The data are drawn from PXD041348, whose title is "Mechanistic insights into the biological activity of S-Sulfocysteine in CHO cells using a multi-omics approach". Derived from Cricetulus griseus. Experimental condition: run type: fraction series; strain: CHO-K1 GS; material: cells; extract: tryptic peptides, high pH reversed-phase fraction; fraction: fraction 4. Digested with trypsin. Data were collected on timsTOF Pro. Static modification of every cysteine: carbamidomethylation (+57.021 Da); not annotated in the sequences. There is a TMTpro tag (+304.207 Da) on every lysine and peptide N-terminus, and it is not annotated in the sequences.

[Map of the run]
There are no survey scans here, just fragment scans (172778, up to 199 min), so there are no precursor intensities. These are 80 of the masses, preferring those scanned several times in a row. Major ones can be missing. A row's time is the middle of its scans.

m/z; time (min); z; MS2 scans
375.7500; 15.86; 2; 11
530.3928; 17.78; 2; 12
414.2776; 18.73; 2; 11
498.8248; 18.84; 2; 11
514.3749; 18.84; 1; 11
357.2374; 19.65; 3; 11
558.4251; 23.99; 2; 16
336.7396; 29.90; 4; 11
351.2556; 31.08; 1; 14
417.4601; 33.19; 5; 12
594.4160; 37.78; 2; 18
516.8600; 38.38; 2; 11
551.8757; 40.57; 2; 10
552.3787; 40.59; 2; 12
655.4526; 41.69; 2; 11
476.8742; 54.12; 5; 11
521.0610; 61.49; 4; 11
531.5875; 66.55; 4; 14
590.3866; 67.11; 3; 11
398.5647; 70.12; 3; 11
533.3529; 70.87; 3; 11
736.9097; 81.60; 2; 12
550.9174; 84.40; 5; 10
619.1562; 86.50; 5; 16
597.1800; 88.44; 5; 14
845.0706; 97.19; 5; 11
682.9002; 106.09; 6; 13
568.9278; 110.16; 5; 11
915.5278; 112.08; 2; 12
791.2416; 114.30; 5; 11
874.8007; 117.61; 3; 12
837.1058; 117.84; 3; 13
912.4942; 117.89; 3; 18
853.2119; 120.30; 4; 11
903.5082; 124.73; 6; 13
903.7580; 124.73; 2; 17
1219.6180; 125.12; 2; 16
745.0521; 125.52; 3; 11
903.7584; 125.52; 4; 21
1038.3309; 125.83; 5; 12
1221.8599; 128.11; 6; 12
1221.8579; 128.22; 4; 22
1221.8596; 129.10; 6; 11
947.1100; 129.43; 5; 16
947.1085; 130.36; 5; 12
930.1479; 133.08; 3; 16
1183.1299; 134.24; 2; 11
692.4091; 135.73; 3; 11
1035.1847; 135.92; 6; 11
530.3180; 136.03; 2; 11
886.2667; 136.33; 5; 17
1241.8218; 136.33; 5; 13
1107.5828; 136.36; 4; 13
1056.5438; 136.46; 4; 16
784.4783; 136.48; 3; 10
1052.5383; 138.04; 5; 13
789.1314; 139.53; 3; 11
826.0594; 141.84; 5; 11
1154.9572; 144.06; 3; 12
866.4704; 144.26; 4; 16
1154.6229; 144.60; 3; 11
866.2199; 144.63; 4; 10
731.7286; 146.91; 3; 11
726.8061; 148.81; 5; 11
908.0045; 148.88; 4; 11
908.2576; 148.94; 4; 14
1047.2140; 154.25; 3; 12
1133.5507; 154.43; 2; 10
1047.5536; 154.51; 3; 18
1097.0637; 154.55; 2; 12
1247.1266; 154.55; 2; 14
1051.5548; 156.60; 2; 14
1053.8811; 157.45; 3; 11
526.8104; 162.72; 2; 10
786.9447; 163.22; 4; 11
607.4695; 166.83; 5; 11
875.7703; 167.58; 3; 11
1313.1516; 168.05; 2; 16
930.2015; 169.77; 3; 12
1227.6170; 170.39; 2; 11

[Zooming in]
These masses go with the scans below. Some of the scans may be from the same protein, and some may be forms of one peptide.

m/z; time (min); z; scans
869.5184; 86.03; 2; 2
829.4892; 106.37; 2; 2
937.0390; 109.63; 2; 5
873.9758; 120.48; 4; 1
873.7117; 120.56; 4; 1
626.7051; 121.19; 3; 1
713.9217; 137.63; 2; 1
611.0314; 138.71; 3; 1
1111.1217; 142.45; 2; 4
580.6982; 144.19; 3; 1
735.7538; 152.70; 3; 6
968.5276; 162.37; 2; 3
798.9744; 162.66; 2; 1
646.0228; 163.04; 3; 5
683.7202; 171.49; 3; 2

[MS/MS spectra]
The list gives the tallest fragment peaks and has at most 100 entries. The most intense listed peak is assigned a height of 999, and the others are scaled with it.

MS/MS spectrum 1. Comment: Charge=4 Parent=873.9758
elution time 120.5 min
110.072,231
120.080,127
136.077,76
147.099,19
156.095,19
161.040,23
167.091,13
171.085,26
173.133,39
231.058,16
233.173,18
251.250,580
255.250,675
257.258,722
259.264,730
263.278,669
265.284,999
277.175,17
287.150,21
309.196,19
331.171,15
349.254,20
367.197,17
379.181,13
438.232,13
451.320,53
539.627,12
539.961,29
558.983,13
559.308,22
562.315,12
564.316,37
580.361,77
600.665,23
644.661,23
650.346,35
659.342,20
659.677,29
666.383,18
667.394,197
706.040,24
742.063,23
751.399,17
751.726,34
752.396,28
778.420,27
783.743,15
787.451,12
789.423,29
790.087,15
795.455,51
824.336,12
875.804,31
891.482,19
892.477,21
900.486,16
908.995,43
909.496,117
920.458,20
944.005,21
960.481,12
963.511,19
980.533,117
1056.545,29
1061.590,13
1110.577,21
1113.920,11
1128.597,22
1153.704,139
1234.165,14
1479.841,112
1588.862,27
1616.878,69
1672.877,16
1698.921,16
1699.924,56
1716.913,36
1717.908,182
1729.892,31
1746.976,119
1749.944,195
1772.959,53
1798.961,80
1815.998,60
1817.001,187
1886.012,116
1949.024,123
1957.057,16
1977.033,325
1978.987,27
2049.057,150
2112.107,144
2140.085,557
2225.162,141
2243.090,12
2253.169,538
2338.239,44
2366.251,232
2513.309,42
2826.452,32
Peak identities: 451.320 -> y1, 580.361 -> y2, 667.394 -> y3, 795.455 -> y4, 909.496 -> y5, 980.533 -> y6, 2243.090 -> y16, 1153.704 -> b5, 1616.878 -> b9, 539.627 -> b9^3, 1717.908 -> b10, 1817.001 -> b11, 908.995 -> b11^2, 1977.033 -> b12, 659.677 -> b12^3, 2140.085 -> b13, 2253.169 -> b14, 751.726 -> b14^3, 2366.251 -> b15, 789.423 -> b15^3, 2513.309 -> b16, 2826.452 -> b19, 778.420 -> y4-NH3, 891.482 -> y5-H2O, 892.477 -> y5-NH3, 963.511 -> y6-NH3, 1110.577 -> y7-NH3, 1699.924 -> b10-H2O, 1798.961 -> b11-H2O, 900.486 -> b11-NH3^2, 1949.024 -> a12, 2225.162 -> a14, 110.072 -> imm. H, 120.080 -> imm. F, 136.077 -> imm. Y
Match: AVMKDPNDHTVCYLLFANQSEK
Confidence: 90%

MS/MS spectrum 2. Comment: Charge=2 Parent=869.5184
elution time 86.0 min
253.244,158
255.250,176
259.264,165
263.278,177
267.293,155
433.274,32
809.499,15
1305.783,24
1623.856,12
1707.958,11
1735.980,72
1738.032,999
Peak identities: 809.499 -> y5, 1305.783 -> y11, 433.274 -> b1, 1738.032 -> precursor
Match: QPLGAASGTSLK
Confidence: 60%

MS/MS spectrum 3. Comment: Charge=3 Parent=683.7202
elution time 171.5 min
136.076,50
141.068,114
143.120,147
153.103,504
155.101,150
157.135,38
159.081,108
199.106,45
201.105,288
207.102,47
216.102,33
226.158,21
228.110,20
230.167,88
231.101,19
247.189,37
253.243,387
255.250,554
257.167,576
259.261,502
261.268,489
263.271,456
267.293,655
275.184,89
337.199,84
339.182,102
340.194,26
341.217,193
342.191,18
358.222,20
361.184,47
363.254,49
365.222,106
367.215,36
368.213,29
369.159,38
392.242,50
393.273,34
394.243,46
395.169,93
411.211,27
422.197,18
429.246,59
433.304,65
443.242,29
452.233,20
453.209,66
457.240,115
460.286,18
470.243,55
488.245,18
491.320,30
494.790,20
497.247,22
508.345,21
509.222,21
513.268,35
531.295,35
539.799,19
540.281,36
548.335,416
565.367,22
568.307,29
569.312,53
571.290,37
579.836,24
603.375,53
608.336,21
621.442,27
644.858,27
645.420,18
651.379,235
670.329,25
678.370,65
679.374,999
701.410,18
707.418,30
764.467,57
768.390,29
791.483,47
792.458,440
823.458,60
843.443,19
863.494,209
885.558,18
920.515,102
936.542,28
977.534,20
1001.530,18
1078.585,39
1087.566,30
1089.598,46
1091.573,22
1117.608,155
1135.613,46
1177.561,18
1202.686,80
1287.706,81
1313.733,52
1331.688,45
Peak identities: 392.242 -> b1, 548.335 -> b3, 679.374 -> b4, 792.458 -> b5, 863.494 -> b6, 920.515 -> b7, 977.534 -> b8, 1078.585 -> b9, 1135.613 -> b10, 341.217 -> y3-H2O, 651.379 -> a4, 764.467 -> a5, 470.243 -> int. PMLQ, 569.312 -> int. PMLQV
Match: SVGMIAGGTGITPMLQVI
Confidence: 99%

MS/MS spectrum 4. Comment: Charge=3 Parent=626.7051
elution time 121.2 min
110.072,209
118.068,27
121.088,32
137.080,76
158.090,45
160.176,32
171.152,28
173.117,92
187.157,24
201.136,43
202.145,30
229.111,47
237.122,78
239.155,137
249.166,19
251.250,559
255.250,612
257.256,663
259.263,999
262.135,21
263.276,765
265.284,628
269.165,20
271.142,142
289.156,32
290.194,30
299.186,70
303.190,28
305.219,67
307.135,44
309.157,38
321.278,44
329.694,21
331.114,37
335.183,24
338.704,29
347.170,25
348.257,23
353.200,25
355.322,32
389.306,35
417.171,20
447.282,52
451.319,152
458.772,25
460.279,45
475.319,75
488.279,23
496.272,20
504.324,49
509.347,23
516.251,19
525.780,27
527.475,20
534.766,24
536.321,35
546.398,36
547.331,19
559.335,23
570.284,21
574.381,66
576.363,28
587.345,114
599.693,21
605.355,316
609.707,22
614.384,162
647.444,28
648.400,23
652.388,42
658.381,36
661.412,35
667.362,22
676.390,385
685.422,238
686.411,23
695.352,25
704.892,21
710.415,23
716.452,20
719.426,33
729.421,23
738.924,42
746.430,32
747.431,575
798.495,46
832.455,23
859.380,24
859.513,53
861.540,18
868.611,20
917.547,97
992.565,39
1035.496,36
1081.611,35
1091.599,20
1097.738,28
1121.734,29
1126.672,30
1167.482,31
Peak identities: -
Match: unassigned

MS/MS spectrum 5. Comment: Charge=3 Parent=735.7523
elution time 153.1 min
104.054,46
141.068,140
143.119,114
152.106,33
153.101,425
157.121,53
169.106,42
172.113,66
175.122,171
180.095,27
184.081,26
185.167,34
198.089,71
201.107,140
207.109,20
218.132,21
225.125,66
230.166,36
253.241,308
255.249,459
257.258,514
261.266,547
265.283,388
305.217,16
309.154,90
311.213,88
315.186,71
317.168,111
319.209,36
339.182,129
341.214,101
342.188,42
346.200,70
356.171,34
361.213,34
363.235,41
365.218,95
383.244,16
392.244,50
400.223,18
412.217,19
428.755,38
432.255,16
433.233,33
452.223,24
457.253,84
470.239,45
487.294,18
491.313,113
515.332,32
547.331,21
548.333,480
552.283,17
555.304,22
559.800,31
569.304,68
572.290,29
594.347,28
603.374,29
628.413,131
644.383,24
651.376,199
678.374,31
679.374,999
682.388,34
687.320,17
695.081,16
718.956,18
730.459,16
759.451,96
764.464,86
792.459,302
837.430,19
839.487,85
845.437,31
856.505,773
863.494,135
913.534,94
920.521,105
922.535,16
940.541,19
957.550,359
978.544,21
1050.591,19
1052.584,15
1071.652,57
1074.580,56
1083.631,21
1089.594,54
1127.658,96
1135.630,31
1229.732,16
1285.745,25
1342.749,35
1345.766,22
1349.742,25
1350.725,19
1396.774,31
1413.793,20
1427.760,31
Compared with scan 3, the neutral mass is about 156.10 Da heavier. Recurring here: scan 3's b1, b3, b4, b5, b6 and b7.
Peak identities: 175.122 -> y1, 515.332 -> y4, 628.413 -> y5, 759.451 -> y6, 856.505 -> y7, 428.755 -> y7^2, 957.550 -> y8, 1127.658 -> y10, 1285.745 -> y12, 1342.749 -> y13, 1413.793 -> y14, 392.244 -> b1, 491.313 -> b2, 548.333 -> b3, 679.374 -> b4, 792.459 -> b5, 863.494 -> b6, 920.521 -> b7, 1349.742 -> b12, 839.487 -> y7-NH3, 940.541 -> y8-NH3, 1396.774 -> y14-NH3, 651.376 -> a4, 764.464 -> a5, 470.239 -> int. PMLQ, 104.054 -> imm. M
Match: SVGMIAGGTGITPMLQVIR
Confidence: 99%

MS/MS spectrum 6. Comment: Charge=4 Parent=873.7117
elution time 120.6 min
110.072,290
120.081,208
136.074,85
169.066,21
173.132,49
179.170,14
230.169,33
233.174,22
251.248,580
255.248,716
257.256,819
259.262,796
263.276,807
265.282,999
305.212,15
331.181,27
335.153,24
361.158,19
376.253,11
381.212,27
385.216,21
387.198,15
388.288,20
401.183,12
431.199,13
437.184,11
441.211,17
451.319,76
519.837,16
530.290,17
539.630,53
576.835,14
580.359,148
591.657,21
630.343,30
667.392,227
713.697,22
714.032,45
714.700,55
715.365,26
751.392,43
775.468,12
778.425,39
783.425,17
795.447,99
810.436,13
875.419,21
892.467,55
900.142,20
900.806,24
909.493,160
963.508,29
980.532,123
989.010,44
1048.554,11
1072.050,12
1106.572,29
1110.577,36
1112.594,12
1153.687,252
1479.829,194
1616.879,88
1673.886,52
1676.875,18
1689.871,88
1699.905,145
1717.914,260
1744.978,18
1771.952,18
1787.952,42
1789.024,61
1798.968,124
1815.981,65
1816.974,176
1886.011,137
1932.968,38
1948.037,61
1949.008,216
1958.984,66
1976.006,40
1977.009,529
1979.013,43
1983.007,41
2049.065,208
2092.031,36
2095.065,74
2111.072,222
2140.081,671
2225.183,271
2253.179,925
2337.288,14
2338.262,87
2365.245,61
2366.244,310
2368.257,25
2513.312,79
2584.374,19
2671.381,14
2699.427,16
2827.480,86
Peak identities: 451.319 -> y1, 580.359 -> y2, 667.392 -> y3, 795.447 -> y4, 909.493 -> y5, 980.532 -> y6, 1676.875 -> y11, 376.253 -> b1, 519.837 -> b4^2, 1153.687 -> b5, 1815.981 -> b11, 1976.006 -> b12, 713.697 -> b13^3, 751.392 -> b14^3, 2365.245 -> b15, 778.425 -> y4-NH3, 892.467 -> y5-NH3, 963.508 -> y6-NH3, 1110.577 -> y7-NH3, 1958.984 -> b12-NH3, 110.072 -> imm. H, 120.081 -> imm. F, 136.074 -> imm. Y, 714.032 -> b13^3 13C
Match: AVMKDPN[Ammonia-loss]DH[Oxidation]TVCYLLFANQSEK
Confidence: 30%
Runners-up: AVMKDP[Oxidation]N[Ammonia-loss]DHTVCYLLFANQSEK (prob. 25%); AVM[Oxidation]KDPN[Ammonia-loss]DHTVCYLLFANQSEK (prob. 10%)
Too few site-determining ions to place the modification firmly.

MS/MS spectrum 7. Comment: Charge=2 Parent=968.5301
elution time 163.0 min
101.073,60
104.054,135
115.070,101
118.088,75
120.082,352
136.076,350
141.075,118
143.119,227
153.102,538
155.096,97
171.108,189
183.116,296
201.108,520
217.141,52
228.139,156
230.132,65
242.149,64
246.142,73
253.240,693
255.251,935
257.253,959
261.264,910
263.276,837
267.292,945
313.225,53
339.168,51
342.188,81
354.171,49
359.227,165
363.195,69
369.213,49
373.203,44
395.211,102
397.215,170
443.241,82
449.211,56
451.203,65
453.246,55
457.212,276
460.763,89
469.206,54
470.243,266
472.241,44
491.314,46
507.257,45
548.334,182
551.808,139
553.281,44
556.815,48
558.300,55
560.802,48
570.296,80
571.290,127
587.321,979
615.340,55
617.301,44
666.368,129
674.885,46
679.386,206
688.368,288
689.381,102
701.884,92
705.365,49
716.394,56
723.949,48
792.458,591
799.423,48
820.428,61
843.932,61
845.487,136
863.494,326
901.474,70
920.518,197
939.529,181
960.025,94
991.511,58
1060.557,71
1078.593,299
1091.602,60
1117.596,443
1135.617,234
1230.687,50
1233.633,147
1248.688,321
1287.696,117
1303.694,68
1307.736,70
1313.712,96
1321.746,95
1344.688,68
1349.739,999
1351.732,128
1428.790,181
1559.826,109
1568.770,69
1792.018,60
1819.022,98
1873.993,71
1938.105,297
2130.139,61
Against scan 3, the neutral mass is about 113.09 Da lighter. Shared peaks include scan 3's b3, b4, b5, b6, b7, b9 and b10.
Peak identities: 118.088 -> y1, 246.142 -> y2, 359.227 -> y3, 587.321 -> y5, 688.368 -> y6, 491.314 -> b2, 548.334 -> b3, 679.386 -> b4, 792.458 -> b5, 863.494 -> b6, 920.518 -> b7, 1078.593 -> b9, 1135.617 -> b10, 1248.688 -> b11, 1349.739 -> b12, 570.296 -> y5-NH3, 845.487 -> b6-H2O, 1117.596 -> b10-H2O, 1230.687 -> b11-H2O, 1428.790 -> b13-H2O, 1559.826 -> b14-H2O, 1321.746 -> a12, 960.025 -> precursor-NH3^2, 242.149 -> int. IAG, 369.213 -> int. GITP, 470.243 -> int. PMLQ, 104.054 -> imm. M
Match: SVGMIAGGTGITPMLQV
Confidence: 99%

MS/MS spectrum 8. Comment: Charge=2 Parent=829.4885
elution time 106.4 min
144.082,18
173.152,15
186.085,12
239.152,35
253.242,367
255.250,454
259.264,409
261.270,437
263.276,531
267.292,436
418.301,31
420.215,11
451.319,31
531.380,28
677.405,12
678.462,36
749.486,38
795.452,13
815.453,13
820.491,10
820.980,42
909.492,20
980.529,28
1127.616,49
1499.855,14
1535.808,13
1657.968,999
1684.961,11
Against scan 1, this peptide measures about 1834.91 Da lighter. Recurring here: that scan's y1, y4, y5 and y6.
Peak identities: 451.319 -> y1, 795.452 -> y4, 909.492 -> y5, 980.529 -> y6, 1127.616 -> y7, 418.301 -> b1, 531.380 -> b2, 749.486 -> b4, 820.491 -> precursor-H2O^2, 820.980 -> precursor-NH3^2, 1657.968 -> precursor
Match: LLFANQSEK
Confidence: 90%

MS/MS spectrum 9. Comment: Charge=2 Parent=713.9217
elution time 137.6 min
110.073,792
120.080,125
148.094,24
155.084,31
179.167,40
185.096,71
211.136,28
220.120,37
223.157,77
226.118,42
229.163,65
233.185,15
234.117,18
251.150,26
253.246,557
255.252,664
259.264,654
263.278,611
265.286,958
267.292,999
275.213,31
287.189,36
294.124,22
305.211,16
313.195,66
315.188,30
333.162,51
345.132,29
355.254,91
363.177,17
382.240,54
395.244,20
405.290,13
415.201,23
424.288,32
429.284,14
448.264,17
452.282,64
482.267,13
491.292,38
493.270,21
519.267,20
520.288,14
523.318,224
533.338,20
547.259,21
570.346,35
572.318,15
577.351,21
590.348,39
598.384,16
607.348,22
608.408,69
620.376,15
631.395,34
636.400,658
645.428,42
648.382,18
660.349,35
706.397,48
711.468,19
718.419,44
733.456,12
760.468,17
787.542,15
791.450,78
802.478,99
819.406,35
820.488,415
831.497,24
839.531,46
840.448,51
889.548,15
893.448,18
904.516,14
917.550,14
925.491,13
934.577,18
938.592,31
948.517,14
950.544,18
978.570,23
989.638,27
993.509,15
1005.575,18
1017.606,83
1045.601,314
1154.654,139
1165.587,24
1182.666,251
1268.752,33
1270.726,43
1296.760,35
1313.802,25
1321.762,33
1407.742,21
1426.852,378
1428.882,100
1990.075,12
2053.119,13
Peak identities: 382.240 -> y3, 607.348 -> y5, 791.450 -> y7, 904.516 -> y8, 452.282 -> b1, 523.318 -> b2, 636.400 -> b3, 733.456 -> b4, 820.488 -> b5, 917.550 -> b6, 1045.601 -> b7, 1182.666 -> b8, 648.382 -> b9^2, 493.270 -> y4-NH3, 802.478 -> b5-H2O, 424.288 -> a1, 608.408 -> a3, 889.548 -> a6, 1017.606 -> a7, 363.177 -> int. PQH, 547.259 -> int. PSPQH, 660.349 -> int. PSPQHI, 110.073 -> imm. H, 120.080 -> imm. F
Match: FALPSPQHIL
Confidence: 99%

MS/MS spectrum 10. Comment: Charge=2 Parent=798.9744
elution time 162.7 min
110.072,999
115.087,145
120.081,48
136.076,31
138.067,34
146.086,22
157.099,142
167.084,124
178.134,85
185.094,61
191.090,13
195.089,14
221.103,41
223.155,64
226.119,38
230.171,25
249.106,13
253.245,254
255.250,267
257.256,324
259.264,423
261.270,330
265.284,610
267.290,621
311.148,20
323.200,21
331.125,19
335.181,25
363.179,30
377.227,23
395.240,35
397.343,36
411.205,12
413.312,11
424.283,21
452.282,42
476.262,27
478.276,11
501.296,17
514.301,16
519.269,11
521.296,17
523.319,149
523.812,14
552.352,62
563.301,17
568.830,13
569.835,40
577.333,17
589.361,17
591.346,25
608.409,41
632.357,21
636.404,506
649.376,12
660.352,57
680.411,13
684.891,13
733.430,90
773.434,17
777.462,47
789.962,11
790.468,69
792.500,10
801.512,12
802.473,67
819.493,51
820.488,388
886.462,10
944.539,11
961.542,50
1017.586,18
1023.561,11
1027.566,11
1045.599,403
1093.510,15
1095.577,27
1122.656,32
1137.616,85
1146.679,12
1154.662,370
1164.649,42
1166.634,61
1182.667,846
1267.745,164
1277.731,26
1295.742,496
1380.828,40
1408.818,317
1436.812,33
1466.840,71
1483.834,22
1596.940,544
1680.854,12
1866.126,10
Compared with scan 9, the neutral mass is about 170.11 Da heavier. Shared peaks include scan 9's b1, b2, b3, b5, b7 and b8. Moved by the same mass, divided by the ion's charge: scan 9's b9^2 to 733.430 (b11^2 here), y3 to 552.352 (y5 here), y5 to 777.462 (y7 here), y7 to 961.542 (y9 here).
Peak identities: 552.352 -> y5, 680.411 -> y6, 777.462 -> y7, 961.542 -> y9, 452.282 -> b1, 523.319 -> b2, 636.404 -> b3, 820.488 -> b5, 1045.599 -> b7, 1182.667 -> b8, 1295.742 -> b9, 1408.818 -> b10, 733.430 -> b11^2, 802.473 -> b5-H2O, 1164.649 -> b8-H2O, 1277.731 -> b9-H2O, 424.283 -> a1, 608.409 -> a3, 1154.662 -> a8, 1267.745 -> a9, 1380.828 -> a10, 789.962 -> precursor-H2O^2, 790.468 -> precursor-NH3^2, 1596.940 -> precursor, 185.094 -> int. PS, 226.119 -> int. PQ, 363.179 -> int. PQH, 476.262 -> int. PQHI, 110.072 -> imm. H, 120.081 -> imm. F
Match: FALPSPQHILGL
Confidence: 99%

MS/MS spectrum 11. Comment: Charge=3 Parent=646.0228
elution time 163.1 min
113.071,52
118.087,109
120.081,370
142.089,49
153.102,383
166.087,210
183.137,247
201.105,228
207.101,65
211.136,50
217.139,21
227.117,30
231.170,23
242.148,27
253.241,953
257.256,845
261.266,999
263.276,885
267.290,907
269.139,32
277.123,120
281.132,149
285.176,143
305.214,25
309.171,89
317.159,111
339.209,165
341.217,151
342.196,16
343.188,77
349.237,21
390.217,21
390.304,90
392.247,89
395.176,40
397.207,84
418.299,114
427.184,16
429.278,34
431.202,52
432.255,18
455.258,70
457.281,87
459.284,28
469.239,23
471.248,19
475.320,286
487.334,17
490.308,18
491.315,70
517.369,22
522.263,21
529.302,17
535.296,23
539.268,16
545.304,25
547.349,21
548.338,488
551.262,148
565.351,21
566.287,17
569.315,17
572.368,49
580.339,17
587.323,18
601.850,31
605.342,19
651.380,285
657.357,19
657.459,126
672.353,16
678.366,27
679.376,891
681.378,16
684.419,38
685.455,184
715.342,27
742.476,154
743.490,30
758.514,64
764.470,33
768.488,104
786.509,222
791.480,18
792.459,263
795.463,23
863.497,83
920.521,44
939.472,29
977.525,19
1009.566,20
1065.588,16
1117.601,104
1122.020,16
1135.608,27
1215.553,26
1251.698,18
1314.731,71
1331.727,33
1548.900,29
The same neutral mass as scan 7, in a different charge state and at about the same time. Shared peaks include that scan's b3, b4, b5, b6, b7, b10, y1 and y5.
Peak identities: 118.087 -> y1, 587.323 -> y5, 392.247 -> b1, 491.315 -> b2, 548.338 -> b3, 679.376 -> b4, 792.459 -> b5, 863.497 -> b6, 920.521 -> b7, 1135.608 -> b10, 341.217 -> y3-H2O, 1117.601 -> b10-H2O, 1331.727 -> b12-H2O, 651.380 -> a4, 764.470 -> a5, 305.214 -> whole tag
Match: SVGMIAGGTGITPMLQV
Confidence: 95%

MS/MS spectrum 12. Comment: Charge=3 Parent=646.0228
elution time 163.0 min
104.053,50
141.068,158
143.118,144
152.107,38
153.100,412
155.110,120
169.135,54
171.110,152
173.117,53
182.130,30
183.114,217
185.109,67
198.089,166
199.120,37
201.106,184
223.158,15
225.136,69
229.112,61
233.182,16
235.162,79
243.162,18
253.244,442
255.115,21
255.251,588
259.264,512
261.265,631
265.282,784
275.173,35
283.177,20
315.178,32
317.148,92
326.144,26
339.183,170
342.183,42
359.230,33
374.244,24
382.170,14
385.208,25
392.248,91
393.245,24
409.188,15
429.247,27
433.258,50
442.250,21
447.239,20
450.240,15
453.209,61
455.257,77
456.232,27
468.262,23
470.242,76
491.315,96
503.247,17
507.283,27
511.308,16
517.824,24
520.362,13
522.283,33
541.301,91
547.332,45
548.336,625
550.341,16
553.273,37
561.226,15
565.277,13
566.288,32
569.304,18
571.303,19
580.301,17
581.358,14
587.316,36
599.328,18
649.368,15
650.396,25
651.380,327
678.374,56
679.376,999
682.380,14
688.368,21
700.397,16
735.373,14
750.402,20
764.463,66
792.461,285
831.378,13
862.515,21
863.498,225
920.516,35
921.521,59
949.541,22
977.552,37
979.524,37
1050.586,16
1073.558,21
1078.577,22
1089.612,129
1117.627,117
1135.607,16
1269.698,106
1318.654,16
Same precursor as scan 11 and at about the same time. Shared peaks include that scan's b2, b3, b4, b5, b6, b7, b10 and y5.
Peak identities: 359.230 -> y3, 587.316 -> y5, 688.368 -> y6, 1073.558 -> y11, 392.248 -> b1, 491.315 -> b2, 548.336 -> b3, 679.376 -> b4, 792.461 -> b5, 863.498 -> b6, 920.516 -> b7, 977.552 -> b8, 1078.577 -> b9, 1135.607 -> b10, 651.380 -> a4, 764.463 -> a5, 949.541 -> a8, 1050.586 -> a9, 342.183 -> int. PML, 470.242 -> int. PMLQ, 104.053 -> imm. M
Match: SVGMIAGGTGITPMLQV
Confidence: 99%

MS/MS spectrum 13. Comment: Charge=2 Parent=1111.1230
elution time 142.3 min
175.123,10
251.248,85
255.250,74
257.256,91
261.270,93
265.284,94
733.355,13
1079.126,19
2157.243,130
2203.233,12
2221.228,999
Peak identities: 1079.126 -> precursor-CH4SO^2, 2221.228 -> precursor
Match: SVGM[Oxidation]IAGGTGITPMLQVIR
Confidence: 35%
Runners-up: SVGMIAGGTGITPM[Oxidation]LQVIR (prob. 20%)
Too few site-determining ions to place the modification firmly.

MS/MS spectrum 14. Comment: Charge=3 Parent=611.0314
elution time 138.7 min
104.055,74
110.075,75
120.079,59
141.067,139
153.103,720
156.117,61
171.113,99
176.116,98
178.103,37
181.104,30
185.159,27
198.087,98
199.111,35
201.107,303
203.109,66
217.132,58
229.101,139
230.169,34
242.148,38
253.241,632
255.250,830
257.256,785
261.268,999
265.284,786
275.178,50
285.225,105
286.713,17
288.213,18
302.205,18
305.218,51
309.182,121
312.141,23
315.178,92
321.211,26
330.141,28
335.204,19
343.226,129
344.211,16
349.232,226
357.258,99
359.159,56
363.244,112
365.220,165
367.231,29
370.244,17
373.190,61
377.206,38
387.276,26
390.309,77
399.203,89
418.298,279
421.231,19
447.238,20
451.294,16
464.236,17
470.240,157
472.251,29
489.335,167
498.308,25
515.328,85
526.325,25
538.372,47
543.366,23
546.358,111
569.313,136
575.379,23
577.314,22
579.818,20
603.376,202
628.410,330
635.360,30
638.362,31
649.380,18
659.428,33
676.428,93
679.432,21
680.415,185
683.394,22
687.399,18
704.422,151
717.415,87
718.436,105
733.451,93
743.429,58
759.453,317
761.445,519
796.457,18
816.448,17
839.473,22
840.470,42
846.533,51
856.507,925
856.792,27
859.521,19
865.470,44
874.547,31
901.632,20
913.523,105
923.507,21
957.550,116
Against scan 5, the neutral mass is about 374.16 Da lighter. The peaks in common include scan 5's y4, y5, y6, y7 and y8. Shifted by that mass: scan 5's b5 to 418.298 (b1 here), b6 to 489.335 (b2 here), b7 to 546.358 (b3 here).
Peak identities: 387.276 -> y3, 515.328 -> y4, 628.410 -> y5, 759.453 -> y6, 856.507 -> y7, 957.550 -> y8, 418.298 -> b1, 489.335 -> b2, 546.358 -> b3, 603.376 -> b4, 704.422 -> b5, 761.445 -> b6, 370.244 -> y3-NH3, 498.308 -> y4-NH3, 839.473 -> y7-NH3, 743.429 -> b6-H2O, 390.309 -> a1, 575.379 -> a4, 676.428 -> a5, 733.451 -> a6, 373.190 -> int. MLQ, 470.240 -> int. PMLQ, 569.313 -> int. PMLQV, 104.055 -> imm. M
Match: IAGGTGITPMLQVIR
Confidence: 99%

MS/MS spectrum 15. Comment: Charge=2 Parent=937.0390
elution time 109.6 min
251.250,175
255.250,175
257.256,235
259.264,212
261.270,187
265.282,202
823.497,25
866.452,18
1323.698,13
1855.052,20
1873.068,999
Peak identities: -
Match: no confident match

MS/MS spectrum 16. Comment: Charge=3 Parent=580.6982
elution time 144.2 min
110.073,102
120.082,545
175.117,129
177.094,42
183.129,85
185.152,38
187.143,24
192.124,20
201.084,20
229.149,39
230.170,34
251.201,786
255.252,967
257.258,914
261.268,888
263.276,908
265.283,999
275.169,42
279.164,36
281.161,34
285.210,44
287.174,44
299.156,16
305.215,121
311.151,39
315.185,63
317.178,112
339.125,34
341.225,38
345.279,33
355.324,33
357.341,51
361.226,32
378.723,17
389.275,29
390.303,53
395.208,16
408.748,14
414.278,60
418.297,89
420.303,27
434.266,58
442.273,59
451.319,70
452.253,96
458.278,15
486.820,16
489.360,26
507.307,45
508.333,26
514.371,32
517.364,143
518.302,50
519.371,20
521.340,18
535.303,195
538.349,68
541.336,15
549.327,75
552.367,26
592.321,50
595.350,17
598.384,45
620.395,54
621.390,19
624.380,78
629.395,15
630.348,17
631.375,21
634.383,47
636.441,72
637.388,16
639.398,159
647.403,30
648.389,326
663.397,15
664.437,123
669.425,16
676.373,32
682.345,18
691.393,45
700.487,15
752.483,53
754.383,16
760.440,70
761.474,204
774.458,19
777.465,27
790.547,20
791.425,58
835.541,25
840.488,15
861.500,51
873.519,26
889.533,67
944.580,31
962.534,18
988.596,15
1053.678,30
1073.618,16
Peak identities: 451.319 -> y1, 538.349 -> y2, 639.398 -> y3, 752.483 -> y4, 535.303 -> b2, 648.389 -> b3, 761.474 -> b4, 889.533 -> b5, 988.596 -> b6, 621.390 -> y3-H2O, 507.307 -> a2, 620.395 -> a3, 305.215 -> whole tag
Match: ETILQVITSK
Confidence: 90%

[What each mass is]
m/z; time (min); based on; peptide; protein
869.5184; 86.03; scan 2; QPLGAASGTSLK (uncertain); Ncoa5, if the peptide is right
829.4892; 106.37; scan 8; LLFANQSEK; NADH-cytochrome b5 reductase (A0A061IGK9)
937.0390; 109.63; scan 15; unknown; -
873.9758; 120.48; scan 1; AVMKDPNDHTVCYLLFANQSEK; NADH-cytochrome b5 reductase (A0A061IGK9)
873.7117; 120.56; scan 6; AVMKDPN[Ammonia-loss]DH[Oxidation]TVCYLLFANQSEK (only a guess); NADH-cytochrome b5 reductase (A0A061IGK9), if the peptide is right
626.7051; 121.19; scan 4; unknown; -
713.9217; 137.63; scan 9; FALPSPQHIL; NADH-cytochrome b5 reductase (A0A061IGK9)
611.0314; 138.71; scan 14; IAGGTGITPMLQVIR; NADH-cytochrome b5 reductase (A0A061IGK9)
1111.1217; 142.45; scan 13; SVGM[Oxidation]IAGGTGITPMLQVIR (only a guess); NADH-cytochrome b5 reductase (A0A061IGK9), if the peptide is right
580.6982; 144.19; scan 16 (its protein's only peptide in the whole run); ETILQVITSK; ATPase family gene 2 protein homolog B (A0A8C2MWX3) (rests on one peptide)
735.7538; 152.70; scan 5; SVGMIAGGTGITPMLQVIR; NADH-cytochrome b5 reductase (A0A061IGK9)
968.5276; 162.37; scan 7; SVGMIAGGTGITPMLQV; NADH-cytochrome b5 reductase (A0A061IGK9)
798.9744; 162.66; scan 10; FALPSPQHILGL; NADH-cytochrome b5 reductase (A0A061IGK9)
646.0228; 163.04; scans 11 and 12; SVGMIAGGTGITPMLQV; NADH-cytochrome b5 reductase (A0A061IGK9)
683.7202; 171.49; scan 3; SVGMIAGGTGITPMLQVI; NADH-cytochrome b5 reductase (A0A061IGK9)

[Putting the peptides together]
- Scans 1, 3, 5, 7, 8, 9, 10, 11, 12 and 14: 8 peptides of NADH-cytochrome b5 reductase (H671_2g7251, A0A061IGK9). These scans cover residues 96-107 and 208-248 of its 335 residues. Scans 6 and 13 may belong here too.